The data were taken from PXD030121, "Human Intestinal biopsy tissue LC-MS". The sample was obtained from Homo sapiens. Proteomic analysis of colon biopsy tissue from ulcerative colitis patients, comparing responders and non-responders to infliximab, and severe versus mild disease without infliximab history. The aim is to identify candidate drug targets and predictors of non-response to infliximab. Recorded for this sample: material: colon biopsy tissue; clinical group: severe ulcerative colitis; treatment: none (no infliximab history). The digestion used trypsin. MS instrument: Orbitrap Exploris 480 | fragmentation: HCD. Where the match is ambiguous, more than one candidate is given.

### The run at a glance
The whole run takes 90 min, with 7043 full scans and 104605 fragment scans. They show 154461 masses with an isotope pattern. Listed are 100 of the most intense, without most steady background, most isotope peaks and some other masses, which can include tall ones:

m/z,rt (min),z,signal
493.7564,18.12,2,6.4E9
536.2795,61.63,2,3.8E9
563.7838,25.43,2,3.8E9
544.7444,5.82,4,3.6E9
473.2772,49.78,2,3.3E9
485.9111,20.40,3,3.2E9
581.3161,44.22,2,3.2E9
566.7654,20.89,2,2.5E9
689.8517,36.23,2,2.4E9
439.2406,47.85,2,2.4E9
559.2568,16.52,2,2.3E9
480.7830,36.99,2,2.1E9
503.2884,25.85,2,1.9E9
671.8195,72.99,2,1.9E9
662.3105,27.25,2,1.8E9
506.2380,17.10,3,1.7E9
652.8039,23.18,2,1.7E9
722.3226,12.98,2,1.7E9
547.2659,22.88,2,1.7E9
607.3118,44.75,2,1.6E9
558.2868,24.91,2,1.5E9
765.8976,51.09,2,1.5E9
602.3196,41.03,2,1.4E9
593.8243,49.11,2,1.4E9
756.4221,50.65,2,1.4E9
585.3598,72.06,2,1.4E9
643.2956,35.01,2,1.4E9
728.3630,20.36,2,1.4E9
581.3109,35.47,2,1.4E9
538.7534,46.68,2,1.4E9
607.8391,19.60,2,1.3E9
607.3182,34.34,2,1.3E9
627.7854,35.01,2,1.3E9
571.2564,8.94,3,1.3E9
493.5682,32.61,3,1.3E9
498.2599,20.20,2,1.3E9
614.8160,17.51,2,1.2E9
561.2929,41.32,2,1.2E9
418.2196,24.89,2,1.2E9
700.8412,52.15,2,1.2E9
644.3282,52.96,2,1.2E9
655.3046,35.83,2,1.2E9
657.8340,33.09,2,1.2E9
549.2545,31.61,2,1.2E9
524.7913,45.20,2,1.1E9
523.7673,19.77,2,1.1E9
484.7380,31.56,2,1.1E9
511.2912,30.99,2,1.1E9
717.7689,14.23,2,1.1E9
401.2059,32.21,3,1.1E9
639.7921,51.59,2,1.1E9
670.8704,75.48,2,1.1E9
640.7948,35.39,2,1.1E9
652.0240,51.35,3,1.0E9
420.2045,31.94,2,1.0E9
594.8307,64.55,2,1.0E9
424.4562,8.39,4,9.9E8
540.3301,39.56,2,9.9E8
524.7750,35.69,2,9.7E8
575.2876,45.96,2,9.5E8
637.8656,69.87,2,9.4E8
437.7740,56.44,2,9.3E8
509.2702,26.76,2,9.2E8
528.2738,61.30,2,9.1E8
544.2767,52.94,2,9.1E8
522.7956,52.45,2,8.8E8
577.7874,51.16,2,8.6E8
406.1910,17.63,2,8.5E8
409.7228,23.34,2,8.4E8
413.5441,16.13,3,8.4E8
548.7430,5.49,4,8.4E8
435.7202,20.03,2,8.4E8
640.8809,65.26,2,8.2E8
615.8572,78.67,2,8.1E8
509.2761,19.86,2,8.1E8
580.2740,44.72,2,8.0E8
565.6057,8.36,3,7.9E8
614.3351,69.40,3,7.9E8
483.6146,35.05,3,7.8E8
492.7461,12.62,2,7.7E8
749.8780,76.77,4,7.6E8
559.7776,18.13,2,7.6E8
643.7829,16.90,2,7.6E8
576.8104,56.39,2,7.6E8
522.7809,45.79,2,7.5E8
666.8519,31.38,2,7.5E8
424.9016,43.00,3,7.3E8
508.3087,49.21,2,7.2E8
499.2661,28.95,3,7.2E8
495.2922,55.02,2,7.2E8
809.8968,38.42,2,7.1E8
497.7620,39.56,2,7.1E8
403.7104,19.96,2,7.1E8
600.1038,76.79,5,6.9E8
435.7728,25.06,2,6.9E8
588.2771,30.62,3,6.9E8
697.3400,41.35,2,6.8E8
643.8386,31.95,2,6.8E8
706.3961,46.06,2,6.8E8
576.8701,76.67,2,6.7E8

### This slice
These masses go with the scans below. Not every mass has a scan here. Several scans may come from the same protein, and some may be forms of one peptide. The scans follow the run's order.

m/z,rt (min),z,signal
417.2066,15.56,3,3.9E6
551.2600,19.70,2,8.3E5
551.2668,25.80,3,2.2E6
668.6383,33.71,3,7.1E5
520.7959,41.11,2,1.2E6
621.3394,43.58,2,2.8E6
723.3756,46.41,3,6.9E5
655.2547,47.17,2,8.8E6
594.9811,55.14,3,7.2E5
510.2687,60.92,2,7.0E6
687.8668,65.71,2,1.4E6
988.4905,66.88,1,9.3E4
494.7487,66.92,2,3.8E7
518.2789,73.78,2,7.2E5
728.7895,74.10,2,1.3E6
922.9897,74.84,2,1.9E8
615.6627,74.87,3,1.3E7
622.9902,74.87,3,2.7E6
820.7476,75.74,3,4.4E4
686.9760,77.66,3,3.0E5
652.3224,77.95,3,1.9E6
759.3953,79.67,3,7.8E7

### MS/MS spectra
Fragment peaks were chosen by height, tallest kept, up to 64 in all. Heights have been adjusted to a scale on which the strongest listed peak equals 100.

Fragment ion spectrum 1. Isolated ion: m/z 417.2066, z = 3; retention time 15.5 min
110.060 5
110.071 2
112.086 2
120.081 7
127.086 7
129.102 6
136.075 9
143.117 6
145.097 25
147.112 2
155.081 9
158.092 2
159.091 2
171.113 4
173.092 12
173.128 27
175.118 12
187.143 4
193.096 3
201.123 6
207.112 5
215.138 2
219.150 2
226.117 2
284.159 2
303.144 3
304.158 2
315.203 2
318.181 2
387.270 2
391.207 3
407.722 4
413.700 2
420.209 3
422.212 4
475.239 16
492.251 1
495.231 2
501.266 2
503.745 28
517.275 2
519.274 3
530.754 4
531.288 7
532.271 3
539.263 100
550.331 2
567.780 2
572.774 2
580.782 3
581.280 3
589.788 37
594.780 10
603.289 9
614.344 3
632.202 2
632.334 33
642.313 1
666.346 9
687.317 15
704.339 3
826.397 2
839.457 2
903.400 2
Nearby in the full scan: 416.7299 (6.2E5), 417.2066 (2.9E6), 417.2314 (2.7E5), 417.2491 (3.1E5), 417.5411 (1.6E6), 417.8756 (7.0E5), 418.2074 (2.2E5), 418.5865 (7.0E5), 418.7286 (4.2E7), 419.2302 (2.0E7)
Likeliest peptide: ATAYRPDWNR
Certainty: 0.99
Source protein: Selenoprotein M (SELENOM, Q8WWX9)
Annotation:
y1	175.118
y3	475.239
y5	687.317
y6^2	422.212
y7^2	503.745
y8^2	539.263
y9^2	589.788
b2	173.092
y1-NH3	158.092
y6-NH3	826.397
y6-NH3^2	413.700
y7-NH3^2	495.231
y8-NH3^2	530.754
y9-H2O^2	580.782
b2-H2O	155.081
b3-H2O	226.117
a2	145.097
int. AYR	391.207
imm R-NH3	112.086
imm Y	136.075
imm W	159.091
y9-H2O^2 13C	581.280

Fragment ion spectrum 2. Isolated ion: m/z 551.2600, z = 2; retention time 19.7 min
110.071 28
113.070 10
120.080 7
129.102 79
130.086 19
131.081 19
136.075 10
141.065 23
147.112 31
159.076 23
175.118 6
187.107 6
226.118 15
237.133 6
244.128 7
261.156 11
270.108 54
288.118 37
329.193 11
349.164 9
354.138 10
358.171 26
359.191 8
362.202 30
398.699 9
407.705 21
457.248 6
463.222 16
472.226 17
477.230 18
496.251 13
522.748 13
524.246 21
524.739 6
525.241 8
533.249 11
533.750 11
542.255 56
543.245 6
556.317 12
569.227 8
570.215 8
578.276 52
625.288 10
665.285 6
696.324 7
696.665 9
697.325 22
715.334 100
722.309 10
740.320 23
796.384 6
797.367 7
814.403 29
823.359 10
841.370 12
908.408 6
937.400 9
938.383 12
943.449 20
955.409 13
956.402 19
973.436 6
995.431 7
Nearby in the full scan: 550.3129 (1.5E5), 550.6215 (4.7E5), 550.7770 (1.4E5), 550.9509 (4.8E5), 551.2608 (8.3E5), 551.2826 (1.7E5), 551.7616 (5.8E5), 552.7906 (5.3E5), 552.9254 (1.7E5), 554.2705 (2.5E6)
Likeliest peptide: GTEVHTDTNK
Certainty: 0.99
Source protein: Chloride intracellular channel protein 1 (CLIC1, O00299)
Annotation:
y1	147.112
y2	261.156
y3	362.202
y4	477.230
y5	578.276
y6	715.334
y6^2	358.171
y7	814.403
y7^2	407.705
y8	943.449
y8^2	472.226
y9^2	522.748
b2	159.076
b3	288.118
b5	524.246
b6	625.288
b7	740.320
b8	841.370
b9	955.409
y1-H2O	129.102
y1-NH3	130.086
y2-NH3	244.128
y6-H2O	697.325
y6-H2O^2	349.164
y7-H2O^2	398.699
y8-H2O^2	463.222
b2-H2O	141.065
b3-H2O	270.108
b7-H2O	722.309
b8-H2O	823.359
b9-H2O	937.400
b9-NH3	938.383
a2	131.081
a5	496.251
prec-H2O^2	542.255
int. VH	237.133
int. HTD	354.138
imm H	110.071

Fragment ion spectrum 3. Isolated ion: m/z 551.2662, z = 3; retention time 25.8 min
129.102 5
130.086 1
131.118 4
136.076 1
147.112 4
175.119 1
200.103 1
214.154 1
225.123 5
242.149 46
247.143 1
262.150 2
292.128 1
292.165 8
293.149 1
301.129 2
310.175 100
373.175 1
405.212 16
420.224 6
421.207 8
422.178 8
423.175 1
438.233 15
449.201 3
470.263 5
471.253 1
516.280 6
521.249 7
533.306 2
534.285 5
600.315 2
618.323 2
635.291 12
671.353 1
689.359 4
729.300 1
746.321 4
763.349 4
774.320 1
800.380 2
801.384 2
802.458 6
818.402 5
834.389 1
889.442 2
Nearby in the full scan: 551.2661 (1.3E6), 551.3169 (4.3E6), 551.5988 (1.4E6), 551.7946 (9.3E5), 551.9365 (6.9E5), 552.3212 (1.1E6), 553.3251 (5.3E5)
Likeliest peptide: (+43.01)-TPKTFAEAQNVC(+57.02)SR
Certainty: 0.70
Other contenders: TPK(+43.01)TFAEAQNVC(+57.02)SR, 0.15
Source protein: Proteoglycan 3 (PRG3, Q9Y2Y8)
Annotation for the first candidate:
y1	175.119
y2	262.150
y3	422.178
y4	521.249
y5	635.291
y6	763.349
y7	834.389
b4	471.253
b5	618.323
b6	689.359
b7	818.402
b8	889.442
y6-NH3	746.321
y6-H2O^2	373.175
b5-H2O	600.315
b6-H2O	671.353

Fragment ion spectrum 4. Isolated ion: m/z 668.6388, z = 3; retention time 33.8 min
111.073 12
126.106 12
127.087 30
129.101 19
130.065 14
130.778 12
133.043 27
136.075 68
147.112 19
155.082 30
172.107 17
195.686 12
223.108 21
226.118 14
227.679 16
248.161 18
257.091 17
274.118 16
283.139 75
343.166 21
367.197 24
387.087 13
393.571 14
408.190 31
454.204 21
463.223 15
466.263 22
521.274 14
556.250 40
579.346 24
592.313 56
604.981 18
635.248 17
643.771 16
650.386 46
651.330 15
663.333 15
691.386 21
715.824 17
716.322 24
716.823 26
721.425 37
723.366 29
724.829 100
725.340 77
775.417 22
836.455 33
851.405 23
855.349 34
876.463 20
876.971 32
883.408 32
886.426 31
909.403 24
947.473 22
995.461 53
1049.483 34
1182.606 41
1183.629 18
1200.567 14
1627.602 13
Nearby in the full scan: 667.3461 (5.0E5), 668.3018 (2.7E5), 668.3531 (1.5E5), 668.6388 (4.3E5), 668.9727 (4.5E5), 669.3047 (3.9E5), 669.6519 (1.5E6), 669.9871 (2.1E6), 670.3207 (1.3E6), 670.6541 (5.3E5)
Likeliest peptide: WSPGQPGNGQGSC(+57.02)VALC(+57.02)TK
Certainty: 0.99
Source protein: Proteoglycan 3 (PRG3, Q9Y2Y8)
Annotation:
y1	147.112
y2	248.161
y3	408.190
y4	521.274
y5	592.313
y6	691.386
y7	851.405
y9	995.461
y14^2	724.829
y18^2	909.403
b2	274.118
b5	556.250
y1-H2O	129.101
y14-H2O^2	715.824
y14-NH3^2	716.322
int. PGQ	283.139
int. PGNGQ	454.204
imm C(cam)	133.043
y14-NH3^2 13C	716.823

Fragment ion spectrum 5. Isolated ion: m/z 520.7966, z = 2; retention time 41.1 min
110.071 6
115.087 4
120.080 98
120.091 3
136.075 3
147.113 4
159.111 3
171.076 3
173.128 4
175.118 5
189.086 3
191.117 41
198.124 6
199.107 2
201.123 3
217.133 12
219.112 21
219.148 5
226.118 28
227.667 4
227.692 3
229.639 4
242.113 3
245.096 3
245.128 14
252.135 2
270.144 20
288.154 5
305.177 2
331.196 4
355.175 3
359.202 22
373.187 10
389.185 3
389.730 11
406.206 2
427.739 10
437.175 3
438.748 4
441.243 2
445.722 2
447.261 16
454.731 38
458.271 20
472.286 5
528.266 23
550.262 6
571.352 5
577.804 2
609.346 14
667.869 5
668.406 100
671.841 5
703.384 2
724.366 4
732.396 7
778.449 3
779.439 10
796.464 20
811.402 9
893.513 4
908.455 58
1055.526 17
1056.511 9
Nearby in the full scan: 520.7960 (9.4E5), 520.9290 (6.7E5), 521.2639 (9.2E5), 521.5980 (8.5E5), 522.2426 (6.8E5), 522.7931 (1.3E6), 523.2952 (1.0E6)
Likeliest peptide: FPQPIPVSR
Certainty: 0.99
Source protein: Mediator of RNA polymerase II transcription subunit 1 (MED1, Q15648)
Annotation:
y1	175.118
y4	458.271
y4^2	229.639
y5	571.352
y6	668.406
y7	796.464
y8	893.513
y8^2	447.261
b2	245.128
b3	373.187
b7	779.439
y4-NH3	441.243
y7-H2O	778.449
y7-H2O^2	389.730
y8-NH3^2	438.748
b3-H2O	355.175
a2	217.133
int. PQ-CO	198.124
int. PQ	226.118
imm F	120.080
Probably co-isolated: FASTVFPSDHIPSR/3 at m/z 520.93, with b2 219.112, y3 359.202, y4 472.286, y5 609.346, y6 724.366, y7 811.402, y8 908.455, y9 1055.526

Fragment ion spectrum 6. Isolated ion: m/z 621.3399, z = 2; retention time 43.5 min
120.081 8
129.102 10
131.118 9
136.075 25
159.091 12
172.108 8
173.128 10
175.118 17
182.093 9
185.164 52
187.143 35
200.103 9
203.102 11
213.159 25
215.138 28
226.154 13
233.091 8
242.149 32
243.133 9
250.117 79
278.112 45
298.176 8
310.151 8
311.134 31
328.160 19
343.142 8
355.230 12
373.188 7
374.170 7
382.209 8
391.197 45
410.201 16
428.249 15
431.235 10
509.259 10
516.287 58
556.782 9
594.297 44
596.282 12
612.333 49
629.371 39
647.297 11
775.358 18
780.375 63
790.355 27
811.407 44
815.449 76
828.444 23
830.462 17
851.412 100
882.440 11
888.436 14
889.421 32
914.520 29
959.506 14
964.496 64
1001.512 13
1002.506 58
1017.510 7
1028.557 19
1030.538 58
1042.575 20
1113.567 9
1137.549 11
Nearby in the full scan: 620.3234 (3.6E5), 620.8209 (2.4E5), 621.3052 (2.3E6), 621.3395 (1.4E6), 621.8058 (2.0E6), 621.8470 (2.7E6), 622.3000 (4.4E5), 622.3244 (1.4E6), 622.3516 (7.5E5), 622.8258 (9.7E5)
Likeliest peptide: QAQVWIGGNLR
Certainty: 0.99
Source protein: Proteoglycan 3 (PRG3, Q9Y2Y8)
Annotation:
y1	175.118
y5	516.287
y6	629.371
y7	815.449
y8	914.520
y9	1042.575
b2	200.103
b3	328.160
b2-H2O	182.093
b3-H2O	310.151
b3-NH3	311.134
b4-NH3	410.201
b5-NH3	596.282
a2	172.108
prec-H2O^2	612.333
imm W	159.091

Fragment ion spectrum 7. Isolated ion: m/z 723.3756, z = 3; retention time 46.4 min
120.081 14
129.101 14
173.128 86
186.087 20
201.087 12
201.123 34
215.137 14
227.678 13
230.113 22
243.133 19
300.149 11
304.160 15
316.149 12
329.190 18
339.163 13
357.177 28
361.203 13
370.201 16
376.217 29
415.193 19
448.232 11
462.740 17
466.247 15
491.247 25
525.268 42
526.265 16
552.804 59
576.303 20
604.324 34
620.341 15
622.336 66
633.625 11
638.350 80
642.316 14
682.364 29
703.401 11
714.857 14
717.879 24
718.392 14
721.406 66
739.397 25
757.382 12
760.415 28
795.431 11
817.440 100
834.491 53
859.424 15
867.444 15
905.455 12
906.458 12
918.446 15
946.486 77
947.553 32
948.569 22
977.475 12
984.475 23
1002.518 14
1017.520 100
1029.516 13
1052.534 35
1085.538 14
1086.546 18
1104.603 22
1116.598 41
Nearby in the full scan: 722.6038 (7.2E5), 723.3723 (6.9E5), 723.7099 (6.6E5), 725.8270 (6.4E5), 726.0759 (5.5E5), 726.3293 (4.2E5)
Likeliest peptide: PTSAPAITQGQVAEGGVLDASAK
Certainty: 0.99
Source protein: Protein 4.1 (EPB41, P11171)
Annotation:
y4	376.217
y5	491.247
y6	604.324
y7	703.401
y8	760.415
y9	817.440
y10	946.486
y11	1017.520
y12	1116.598
b4	357.177
b6	525.268
b7	638.350
b8	739.397
b9	867.444
b11	1052.534
y1-H2O	129.101
y2-NH3	201.123
y16-NH3^2	757.382
b4-H2O	339.163
b7-H2O	620.341
b10-H2O	906.458
int. QG	186.087
int. AE	201.087
int. IT	215.137
int. TQ	230.113
int. TQGQ	415.193

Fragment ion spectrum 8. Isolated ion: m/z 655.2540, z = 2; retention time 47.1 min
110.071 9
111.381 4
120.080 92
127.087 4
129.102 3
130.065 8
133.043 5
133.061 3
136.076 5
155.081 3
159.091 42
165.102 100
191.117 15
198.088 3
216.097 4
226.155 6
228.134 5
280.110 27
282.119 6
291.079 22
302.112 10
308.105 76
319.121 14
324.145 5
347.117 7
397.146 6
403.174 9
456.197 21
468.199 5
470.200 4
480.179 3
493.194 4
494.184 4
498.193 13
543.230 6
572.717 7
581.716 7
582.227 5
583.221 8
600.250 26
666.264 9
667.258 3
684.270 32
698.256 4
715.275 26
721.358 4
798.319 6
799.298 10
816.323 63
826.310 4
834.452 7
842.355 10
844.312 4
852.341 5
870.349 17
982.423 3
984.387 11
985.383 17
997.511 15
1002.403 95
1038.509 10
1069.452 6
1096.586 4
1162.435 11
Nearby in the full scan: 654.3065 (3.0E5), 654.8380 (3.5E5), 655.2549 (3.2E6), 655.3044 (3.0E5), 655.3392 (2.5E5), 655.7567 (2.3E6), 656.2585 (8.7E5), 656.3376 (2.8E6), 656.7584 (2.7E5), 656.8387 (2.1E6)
Likeliest peptide: FC(+57.02)WTDGSHWN
Certainty: 0.99
Source protein: Proteoglycan 3 (PRG3, Q9Y2Y8)
Annotation:
y1	133.061
y3	456.197
y4	543.230
y5	600.250
y6	715.275
y7	816.323
y8	1002.403
y9	1162.435
y9^2	581.716
b2	308.105
b3	494.184
y2-NH3	302.112
y5-NH3	583.221
y6-NH3	698.256
y7-H2O	798.319
y7-NH3	799.298
y8-H2O	984.387
y8-NH3	985.383
y8-NH3^2	493.194
y9-H2O^2	572.717
a2	280.110
int. GSH	282.119
int. C(+57.02)W-CO	319.121
int. HW	324.145
int. C(+57.02)W	347.117
int. DGSH	397.146
int. GSHW	468.199
imm H	110.071
imm F	120.080
imm C(cam)	133.043
imm W	159.091

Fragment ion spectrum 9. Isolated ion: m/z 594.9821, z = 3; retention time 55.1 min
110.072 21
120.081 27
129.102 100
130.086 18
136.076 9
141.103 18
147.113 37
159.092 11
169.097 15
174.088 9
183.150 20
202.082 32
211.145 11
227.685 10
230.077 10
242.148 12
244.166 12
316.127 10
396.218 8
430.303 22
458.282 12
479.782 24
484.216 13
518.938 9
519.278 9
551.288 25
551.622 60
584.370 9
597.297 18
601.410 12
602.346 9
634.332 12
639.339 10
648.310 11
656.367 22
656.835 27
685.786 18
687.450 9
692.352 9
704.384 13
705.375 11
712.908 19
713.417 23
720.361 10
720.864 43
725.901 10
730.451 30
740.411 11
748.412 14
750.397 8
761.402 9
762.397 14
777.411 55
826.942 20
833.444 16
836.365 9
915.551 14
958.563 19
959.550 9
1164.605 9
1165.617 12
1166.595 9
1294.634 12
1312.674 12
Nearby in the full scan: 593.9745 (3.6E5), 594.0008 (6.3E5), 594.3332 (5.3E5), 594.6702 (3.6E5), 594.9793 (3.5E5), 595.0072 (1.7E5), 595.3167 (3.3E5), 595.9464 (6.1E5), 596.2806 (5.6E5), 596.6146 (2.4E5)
Likeliest peptide: NSNPALNDNLEK(+43.01)GLLK
Certainty: 0.90
Source protein: Chloride intracellular channel protein 1 (CLIC1, O00299)
Annotation:
y1	147.113
y4	430.303
y5	601.410
y6	730.451
b2	202.082
b3	316.127
b5	484.216
b6	597.297
y1-H2O	129.102
y1-NH3	130.086
y5-NH3	584.370
y6-NH3	713.417
y13-NH3^2	725.901
a2	174.088

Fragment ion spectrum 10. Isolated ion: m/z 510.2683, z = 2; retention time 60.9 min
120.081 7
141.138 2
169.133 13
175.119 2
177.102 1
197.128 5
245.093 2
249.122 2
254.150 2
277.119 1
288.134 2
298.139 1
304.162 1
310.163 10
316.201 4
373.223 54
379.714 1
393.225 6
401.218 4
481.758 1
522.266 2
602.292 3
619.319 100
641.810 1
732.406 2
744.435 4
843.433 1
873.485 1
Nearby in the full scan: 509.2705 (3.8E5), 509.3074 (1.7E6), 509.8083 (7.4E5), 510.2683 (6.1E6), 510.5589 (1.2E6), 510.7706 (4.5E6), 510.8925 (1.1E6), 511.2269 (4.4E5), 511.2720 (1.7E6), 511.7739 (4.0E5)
Likeliest peptide: GFT(-18.01)IPEAFR
Certainty: 0.85
Source protein: Chloride intracellular channel protein 1 (CLIC1, O00299)
Annotation:
y1	175.119
y3	393.225
y4	522.266
y5	619.319
y5^2	310.163
y6	732.406
y8^2	481.758
b3	288.134
b4	401.218
y5-NH3	602.292
a2	177.102
a4	373.223
int. T(-18.01)I-CO	169.133
int. T(-18.01)I	197.128
int. PEA	298.139
imm F	120.081

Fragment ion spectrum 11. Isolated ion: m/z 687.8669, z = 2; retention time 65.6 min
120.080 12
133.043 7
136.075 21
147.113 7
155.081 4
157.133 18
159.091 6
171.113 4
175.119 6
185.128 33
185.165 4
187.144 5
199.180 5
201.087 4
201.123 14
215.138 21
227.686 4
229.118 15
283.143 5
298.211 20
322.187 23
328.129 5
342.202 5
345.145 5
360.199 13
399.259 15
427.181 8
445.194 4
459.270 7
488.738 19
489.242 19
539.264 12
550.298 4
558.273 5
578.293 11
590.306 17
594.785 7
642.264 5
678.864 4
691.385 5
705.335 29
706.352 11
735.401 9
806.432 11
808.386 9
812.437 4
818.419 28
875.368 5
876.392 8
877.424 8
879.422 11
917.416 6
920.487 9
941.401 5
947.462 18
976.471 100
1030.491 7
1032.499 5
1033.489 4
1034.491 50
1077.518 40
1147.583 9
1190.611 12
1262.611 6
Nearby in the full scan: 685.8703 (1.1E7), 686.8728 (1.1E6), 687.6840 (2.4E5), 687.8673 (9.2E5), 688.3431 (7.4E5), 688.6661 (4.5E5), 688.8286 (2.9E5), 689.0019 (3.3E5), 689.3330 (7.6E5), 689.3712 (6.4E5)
Likeliest peptide: ALITPAEELDFR
Certainty: 0.99
Source protein: Protein diaphanous homolog 1 (DIAPH1, O60610)
Annotation:
y1	175.119
y2	322.187
y4	550.298
y6	808.386
y7	879.422
y8	976.471
y8^2	488.738
y9	1077.518
y9^2	539.264
y10	1190.611
b2	185.128
b3	298.211
b4	399.259
a2	157.133
prec-H2O^2	678.864
int. IT-CO	187.144
int. AE	201.087
int. LD-CO	201.123
int. IT	215.138
int. LD	229.118
int. PAEE	427.181
imm F	120.080
y8^2 13C	489.242

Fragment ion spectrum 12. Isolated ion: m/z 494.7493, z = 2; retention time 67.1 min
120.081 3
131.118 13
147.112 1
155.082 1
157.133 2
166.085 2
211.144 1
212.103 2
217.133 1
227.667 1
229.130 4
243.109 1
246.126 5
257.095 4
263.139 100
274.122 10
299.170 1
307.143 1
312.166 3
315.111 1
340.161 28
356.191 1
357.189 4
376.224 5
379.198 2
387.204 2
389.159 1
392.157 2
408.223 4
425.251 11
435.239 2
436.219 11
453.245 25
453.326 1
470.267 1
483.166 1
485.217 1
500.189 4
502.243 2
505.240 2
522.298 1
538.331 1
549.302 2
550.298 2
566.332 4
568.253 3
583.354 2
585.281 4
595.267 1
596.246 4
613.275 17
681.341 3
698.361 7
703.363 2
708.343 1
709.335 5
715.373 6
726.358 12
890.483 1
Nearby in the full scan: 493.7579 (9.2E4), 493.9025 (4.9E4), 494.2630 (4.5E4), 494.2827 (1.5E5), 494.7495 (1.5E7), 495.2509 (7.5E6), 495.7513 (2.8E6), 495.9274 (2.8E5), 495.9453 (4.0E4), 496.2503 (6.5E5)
Likeliest peptide: LC(+57.02)PGGQLPF
Certainty: 0.99
Source protein: Chloride intracellular channel protein 1 (CLIC1, O00299)
Annotation:
y1	166.085
y2	263.139
y3	376.224
y7	715.373
b2	274.122
b5	485.217
b6	613.275
b7	726.358
b6-H2O	595.267
b6-NH3	596.246
b7-H2O	708.343
b7-NH3	709.335
a2	246.126
a6	585.281
a7	698.361
int. PG	155.082
int. LP	211.144
int. PGG	212.103
int. GGQ	243.109
int. GQL	299.170
int. C(+57.02)PG	315.111
int. PGGQ	340.161
int. GGQL	356.191
int. PGGQL	453.245
int. PGGQLP	550.298
imm F	120.081

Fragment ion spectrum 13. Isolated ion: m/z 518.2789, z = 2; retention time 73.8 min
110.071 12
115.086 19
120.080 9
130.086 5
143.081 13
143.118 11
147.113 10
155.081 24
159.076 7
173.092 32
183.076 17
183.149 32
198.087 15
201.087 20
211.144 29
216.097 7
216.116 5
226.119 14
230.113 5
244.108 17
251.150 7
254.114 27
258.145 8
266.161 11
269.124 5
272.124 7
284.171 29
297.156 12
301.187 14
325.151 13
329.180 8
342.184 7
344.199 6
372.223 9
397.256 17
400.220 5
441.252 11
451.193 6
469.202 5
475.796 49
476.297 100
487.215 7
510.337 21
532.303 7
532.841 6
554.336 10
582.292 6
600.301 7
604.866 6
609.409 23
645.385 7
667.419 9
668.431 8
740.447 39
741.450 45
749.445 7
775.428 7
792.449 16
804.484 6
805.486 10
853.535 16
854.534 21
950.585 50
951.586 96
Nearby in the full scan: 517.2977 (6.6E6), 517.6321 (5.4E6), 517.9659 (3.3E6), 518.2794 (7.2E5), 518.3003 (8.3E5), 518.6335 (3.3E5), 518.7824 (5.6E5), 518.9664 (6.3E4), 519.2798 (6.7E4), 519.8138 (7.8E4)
Likeliest peptide: GWFLWK(+43.01)R
Certainty: 0.40
Source protein: Proteoglycan 3 (PRG3, Q9Y2Y8), if the peptide is right
Annotation:
y3	532.303
y4	645.385
y5	792.449
b2	244.108
y5-NH3	775.428
a2	216.116
imm F	120.080

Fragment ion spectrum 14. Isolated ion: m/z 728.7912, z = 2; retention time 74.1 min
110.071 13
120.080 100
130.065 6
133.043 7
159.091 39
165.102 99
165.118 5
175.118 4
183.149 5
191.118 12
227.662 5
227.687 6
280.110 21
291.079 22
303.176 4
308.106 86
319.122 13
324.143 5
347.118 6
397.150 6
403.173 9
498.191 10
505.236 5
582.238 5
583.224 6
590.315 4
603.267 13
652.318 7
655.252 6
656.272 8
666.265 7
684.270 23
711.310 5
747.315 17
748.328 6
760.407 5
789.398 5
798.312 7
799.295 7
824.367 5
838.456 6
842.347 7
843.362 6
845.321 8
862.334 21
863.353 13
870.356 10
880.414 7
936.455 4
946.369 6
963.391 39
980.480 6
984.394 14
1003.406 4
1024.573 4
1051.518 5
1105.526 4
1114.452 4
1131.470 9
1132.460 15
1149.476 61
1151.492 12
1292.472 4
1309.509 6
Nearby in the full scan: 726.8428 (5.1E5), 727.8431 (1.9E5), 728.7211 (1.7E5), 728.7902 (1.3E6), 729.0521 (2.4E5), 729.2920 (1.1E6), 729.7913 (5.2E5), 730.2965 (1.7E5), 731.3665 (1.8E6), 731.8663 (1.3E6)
Relative to scan 8, the neutral mass is about 147.07 Da heavier. Recurring here: that scan's b2. Shifted by that mass: that scan's y3 to 603.267 (y4 here), y5 to 747.315 (y6 here), y6 to 862.334 (y7 here), y7 to 963.391 (y8 here), y8 to 1149.476 (y9 here).
Likeliest peptide: FC(+57.02)WTDGSHWNF
Certainty: 0.99
Source protein: Proteoglycan 3 (PRG3, Q9Y2Y8)
Annotation:
y4	603.267
y6	747.315
y7	862.334
y8	963.391
y9	1149.476
y10	1309.509
y10^2	655.252
b2	308.106
y7-NH3	845.321
y8-NH3	946.369
y9-H2O	1131.470
y9-NH3	1132.460
y10-NH3	1292.472
a2	280.110
int. C(+57.02)W-CO	319.122
int. HW	324.143
int. C(+57.02)W	347.118
imm H	110.071
imm F	120.080
imm C(cam)	133.043
imm W	159.091

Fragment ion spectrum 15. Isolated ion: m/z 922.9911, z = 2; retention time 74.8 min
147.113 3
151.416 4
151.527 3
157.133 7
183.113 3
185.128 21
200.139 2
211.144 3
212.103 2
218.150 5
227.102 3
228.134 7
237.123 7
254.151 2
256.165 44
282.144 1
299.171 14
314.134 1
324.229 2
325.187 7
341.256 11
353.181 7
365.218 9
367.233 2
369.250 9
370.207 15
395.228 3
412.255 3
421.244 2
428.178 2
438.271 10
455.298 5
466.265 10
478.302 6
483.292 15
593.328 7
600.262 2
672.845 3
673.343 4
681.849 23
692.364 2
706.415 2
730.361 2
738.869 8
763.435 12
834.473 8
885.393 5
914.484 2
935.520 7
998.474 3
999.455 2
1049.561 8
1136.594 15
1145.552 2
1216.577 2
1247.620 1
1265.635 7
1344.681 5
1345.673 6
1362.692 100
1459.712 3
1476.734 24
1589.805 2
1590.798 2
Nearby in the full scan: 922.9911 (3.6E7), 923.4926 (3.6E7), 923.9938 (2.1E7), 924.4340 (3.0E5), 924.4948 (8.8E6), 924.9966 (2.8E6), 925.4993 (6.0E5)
Likeliest peptide: LAALNPESNTAGLDIFAK
Certainty: 0.99
Source protein: Chloride intracellular channel protein 1 (CLIC1, O00299)
Annotation:
y1	147.113
y2	218.150
y3	365.218
y4	478.302
y5	593.328
y6	706.415
y7	763.435
y8	834.473
y9	935.520
y10	1049.561
y11	1136.594
y12	1265.635
y13	1362.692
y13^2	681.849
y14	1476.734
y14^2	738.869
y15	1589.805
b2	185.128
b3	256.165
b4	369.250
b5	483.292
y2-H2O	200.139
y12-H2O	1247.620
y13-H2O	1344.681
y13-NH3	1345.673
y13-H2O^2	672.845
y14-NH3	1459.712
y14-NH3^2	730.361
b5-NH3	466.265
b7-NH3	692.364
a2	157.133
a4	341.256
a5	455.298
prec-NH3^2	914.484
int. NP	212.103
int. PE	227.102
int. LN	228.134
int. ALN	299.171
int. PES	314.134
int. LNP	325.187
int. AALN	370.207
int. NPES	428.178
int. PESNTA	600.262
y13-H2O^2 13C	673.343
y15 13C	1590.798

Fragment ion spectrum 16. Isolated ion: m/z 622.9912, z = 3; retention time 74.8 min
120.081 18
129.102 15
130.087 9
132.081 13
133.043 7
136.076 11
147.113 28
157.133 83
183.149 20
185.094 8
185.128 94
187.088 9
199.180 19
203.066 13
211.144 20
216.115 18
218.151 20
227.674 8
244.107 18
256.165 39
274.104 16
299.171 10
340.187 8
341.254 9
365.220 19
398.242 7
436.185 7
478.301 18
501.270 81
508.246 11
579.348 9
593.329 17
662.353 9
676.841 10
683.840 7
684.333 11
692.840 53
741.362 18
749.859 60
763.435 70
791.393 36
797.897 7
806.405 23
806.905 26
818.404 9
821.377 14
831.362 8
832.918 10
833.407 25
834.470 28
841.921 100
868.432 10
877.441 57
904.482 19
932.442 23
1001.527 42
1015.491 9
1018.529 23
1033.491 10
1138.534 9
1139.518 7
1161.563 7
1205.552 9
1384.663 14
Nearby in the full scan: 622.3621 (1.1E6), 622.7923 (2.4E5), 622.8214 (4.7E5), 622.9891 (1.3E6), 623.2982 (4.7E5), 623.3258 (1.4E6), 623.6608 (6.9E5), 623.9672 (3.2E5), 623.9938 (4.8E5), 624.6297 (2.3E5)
Against scan 15, this peptide measures about 21.98 Da heavier. The peaks in common include that scan's b3, y1, y2, y3, y4, y5, y7 and y8. Moved by the same mass, divided by the ion's charge: scan 15's y13 to 1384.663, y13^2 to 692.840, y14^2 to 749.859.
Likeliest peptide: LAALNPESNTAGLDIFAK and a sodium ion in place of a proton (+21.982 Da), position not fixed by the fragments
Certainty: 0.90
Source protein: Chloride intracellular channel protein 1 (CLIC1, O00299)
Annotation:
y1	147.113
y2	218.151
y3	365.220
y4	478.301
y5	593.329
y7	763.435
y8	834.470
y13	1384.663
y13^2	692.840
y14^2	749.859
y15^2	806.405
y16^2	841.921
y17^2	877.441
b2	185.128
b3	256.165
b8	818.404
b9	932.442
b10	1033.491
b12	1161.563
y1-H2O	129.102
y1-NH3	130.087
y13-H2O^2	683.840
y13-NH3^2	684.333
y15-NH3^2	797.897
y16-H2O^2	832.918
y16-NH3^2	833.407
y17-H2O^2	868.432
b10-H2O	1015.491
a2	157.133
int. ALN	299.171
imm F	120.081
y15^2 13C	806.905

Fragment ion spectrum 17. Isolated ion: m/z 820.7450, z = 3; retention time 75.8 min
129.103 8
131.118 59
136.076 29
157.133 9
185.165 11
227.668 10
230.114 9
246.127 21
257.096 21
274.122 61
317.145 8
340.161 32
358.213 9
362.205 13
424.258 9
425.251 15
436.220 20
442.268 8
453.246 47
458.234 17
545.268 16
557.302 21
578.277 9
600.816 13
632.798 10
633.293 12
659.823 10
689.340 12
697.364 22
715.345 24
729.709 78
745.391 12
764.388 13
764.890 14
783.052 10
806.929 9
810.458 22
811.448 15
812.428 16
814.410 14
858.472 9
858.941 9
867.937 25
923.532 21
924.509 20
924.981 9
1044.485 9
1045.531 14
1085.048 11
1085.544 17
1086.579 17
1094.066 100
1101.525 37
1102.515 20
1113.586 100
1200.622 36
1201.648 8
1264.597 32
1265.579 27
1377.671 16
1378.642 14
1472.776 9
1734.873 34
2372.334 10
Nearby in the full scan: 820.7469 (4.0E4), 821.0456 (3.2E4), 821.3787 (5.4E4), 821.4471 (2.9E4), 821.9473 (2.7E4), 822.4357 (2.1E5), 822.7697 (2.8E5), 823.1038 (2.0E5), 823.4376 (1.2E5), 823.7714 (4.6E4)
Relative to scan 2, this peptide measures about 1358.71 Da heavier. Shared peaks include scan 2's y3, y5, y6 and y7.
Likeliest peptide: LC(+57.02)PGGQLPFLLYGTEVHTDTNK
Certainty: 0.99
Source protein: Chloride intracellular channel protein 1 (CLIC1, O00299)
Annotation:
y3	362.205
y5	578.277
y6	715.345
y7	814.410
y9	1044.485
y10	1101.525
y11	1264.597
y11^2	632.798
y12	1377.671
y12^2	689.340
y15	1734.873
y15^2	867.937
y19^2	1045.531
y19^3	697.364
y20^2	1094.066
y20^3	729.709
y21^3	783.052
b2	274.122
y1-H2O	129.103
y4-H2O^2	230.114
y15-H2O^2	858.941
y20-H2O^2	1085.048
y20-NH3^2	1085.544
a2	246.127
int. PGGQ	340.161
int. LPF	358.213
int. PGGQL	453.246
imm Y	136.076

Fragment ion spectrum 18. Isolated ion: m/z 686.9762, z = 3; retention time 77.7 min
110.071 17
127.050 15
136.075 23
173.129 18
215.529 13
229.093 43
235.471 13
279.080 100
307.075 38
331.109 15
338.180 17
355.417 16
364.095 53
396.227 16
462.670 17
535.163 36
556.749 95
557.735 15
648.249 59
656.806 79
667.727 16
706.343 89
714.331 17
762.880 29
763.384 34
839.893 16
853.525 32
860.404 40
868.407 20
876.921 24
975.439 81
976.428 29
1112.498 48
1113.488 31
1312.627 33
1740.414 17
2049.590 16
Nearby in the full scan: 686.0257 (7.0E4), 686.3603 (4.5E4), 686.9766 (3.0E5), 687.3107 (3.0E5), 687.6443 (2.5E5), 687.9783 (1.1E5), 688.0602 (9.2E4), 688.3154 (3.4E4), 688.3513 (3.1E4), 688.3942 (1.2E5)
Likeliest peptide: C(+39.99)YGGNLVSIHDFNFNYR
Certainty: 0.75
Source protein: Proteoglycan 3 (PRG3, Q9Y2Y8), if the peptide is right
Annotation:
y2	338.180
y6	860.404
y7	975.439
y8	1112.498
y8^2	556.749
y10	1312.627
y10^2	656.806
y11^2	706.343
y12^2	762.880
y15^2	876.921
b2	307.075
b3	364.095
b5	535.163
b6	648.249
y14-NH3^2	839.893
y15-NH3^2	868.407
a2	279.080
int. GGN	229.093
imm H	110.071
imm Y	136.075
y12^2 13C	763.384

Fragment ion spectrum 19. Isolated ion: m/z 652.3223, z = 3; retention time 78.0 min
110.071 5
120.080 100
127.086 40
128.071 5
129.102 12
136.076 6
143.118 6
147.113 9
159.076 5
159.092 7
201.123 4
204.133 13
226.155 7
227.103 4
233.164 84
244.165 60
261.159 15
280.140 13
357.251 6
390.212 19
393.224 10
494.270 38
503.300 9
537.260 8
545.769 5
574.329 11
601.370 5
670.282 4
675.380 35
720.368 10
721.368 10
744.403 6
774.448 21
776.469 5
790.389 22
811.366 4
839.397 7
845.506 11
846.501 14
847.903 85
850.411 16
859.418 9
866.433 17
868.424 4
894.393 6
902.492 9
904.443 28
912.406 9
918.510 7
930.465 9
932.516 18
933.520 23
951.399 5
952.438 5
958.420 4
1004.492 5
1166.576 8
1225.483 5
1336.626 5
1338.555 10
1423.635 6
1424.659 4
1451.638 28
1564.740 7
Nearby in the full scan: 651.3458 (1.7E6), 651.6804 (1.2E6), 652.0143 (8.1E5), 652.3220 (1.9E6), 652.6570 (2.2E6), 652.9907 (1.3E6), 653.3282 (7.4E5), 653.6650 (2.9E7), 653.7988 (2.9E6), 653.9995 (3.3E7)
Likeliest peptide: unidentified

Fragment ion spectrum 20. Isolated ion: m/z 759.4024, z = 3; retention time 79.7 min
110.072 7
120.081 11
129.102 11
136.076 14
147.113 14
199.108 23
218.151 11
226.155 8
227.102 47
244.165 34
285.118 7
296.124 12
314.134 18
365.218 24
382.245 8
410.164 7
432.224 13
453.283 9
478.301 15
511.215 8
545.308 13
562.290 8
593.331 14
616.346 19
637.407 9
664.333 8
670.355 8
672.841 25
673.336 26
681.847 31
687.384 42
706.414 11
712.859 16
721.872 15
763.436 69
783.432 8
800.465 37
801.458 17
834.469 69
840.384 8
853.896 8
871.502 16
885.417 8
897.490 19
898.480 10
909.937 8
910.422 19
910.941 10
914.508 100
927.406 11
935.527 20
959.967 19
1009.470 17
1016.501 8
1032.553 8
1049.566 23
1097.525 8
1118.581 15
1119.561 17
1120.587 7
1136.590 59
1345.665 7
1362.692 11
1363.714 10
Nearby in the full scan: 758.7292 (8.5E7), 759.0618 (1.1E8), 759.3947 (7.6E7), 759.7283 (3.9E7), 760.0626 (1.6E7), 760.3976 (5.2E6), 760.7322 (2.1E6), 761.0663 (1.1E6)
Relative to scan 15, the neutral mass is about 431.22 Da heavier. Shared peaks include that scan's y6, y7, y8, y9, y10, y11, y13 and y13^2. Moved by the same mass: scan 15's b2 to 616.346 (b5 here), b3 to 687.384 (b6 here), b4 to 800.465 (b7 here), b5 to 914.508 (b8 here).
Likeliest peptide: (+43.01)-YPKLAALNPESNTAGLDIFAK
Certainty: 0.75
Other contenders: YPK(+43.01)LAALNPESNTAGLDIFAK, 0.15
Source protein: Chloride intracellular channel protein 1 (CLIC1, O00299)
Annotation for the first candidate:
y1	147.113
y2	218.151
y3	365.218
y4	478.301
y5	593.331
y6	706.414
y7	763.436
y8	834.469
y9	935.527
y10	1049.566
y11	1136.590
y13	1362.692
y13^2	681.847
b3	432.224
b4	545.308
b5	616.346
b6	687.384
b7	800.465
b8	914.508
b13^2	721.872
y1-H2O	129.102
y10-NH3	1032.553
y11-H2O	1118.581
y11-NH3	1119.561
y13-NH3	1345.665
y13-H2O^2	672.841
y13-NH3^2	673.336
b6-NH3	670.355
b7-NH3	783.432
b8-NH3	897.490
b10-NH3^2	562.290
b13-H2O^2	712.859
int. PE-CO	199.108
int. PK	226.155
int. PE	227.102
int. PES-H2O	296.124
int. PES	314.134
imm F	120.081
imm Y	136.076

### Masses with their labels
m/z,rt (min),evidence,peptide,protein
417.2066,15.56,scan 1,ATAYRPDWNR,SELENOM
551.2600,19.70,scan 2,GTEVHTDTNK,CLIC1
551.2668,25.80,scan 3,(+43.01)-TPKTFAEAQNVC(+57.02)SR (site uncertain),PRG3
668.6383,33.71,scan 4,WSPGQPGNGQGSC(+57.02)VALC(+57.02)TK,PRG3
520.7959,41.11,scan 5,FPQPIPVSR,MED1
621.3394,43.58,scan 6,QAQVWIGGNLR,PRG3
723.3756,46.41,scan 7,PTSAPAITQGQVAEGGVLDASAK,EPB41
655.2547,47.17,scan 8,FC(+57.02)WTDGSHWN,PRG3
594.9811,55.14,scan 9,NSNPALNDNLEK(+43.01)GLLK,CLIC1
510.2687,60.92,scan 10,GFT(-18.01)IPEAFR,CLIC1
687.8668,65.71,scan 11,ALITPAEELDFR,DIAPH1
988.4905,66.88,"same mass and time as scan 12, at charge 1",LC(+57.02)PGGQLPF,CLIC1
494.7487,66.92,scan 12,LC(+57.02)PGGQLPF,CLIC1
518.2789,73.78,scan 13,GWFLWK(+43.01)R (only a guess),"PRG3, if the peptide is right"
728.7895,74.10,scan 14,FC(+57.02)WTDGSHWNF,PRG3
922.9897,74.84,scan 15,LAALNPESNTAGLDIFAK,CLIC1
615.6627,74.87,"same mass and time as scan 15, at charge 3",LAALNPESNTAGLDIFAK,CLIC1
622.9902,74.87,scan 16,"LAALNPESNTAGLDIFAK, carrying a sodium ion in place of a proton (+21.982 Da) at an undetermined site",CLIC1
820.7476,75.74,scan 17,LC(+57.02)PGGQLPFLLYGTEVHTDTNK,CLIC1
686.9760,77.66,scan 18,C(+39.99)YGGNLVSIHDFNFNYR (uncertain),"PRG3, if the peptide is right"
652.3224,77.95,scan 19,unknown,-
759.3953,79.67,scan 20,(+43.01)-YPKLAALNPESNTAGLDIFAK (site uncertain),CLIC1

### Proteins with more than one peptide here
- Scans 2, 9, 10, 12, 15, 16, 17 and 20: 7 peptides of Chloride intracellular channel protein 1 (CLIC1, O00299). These scans cover residues 58-79, 93-113, 120-135 and 196-204 of its 241 residues.
- Scans 3, 4, 6, 8 and 14: 5 peptides of Proteoglycan 3 (PRG3, Q9Y2Y8). These scans cover residues 117-130, 157-167, 175-185 and 188-206 of its 225 residues. Scans 13 and 18 may belong here too.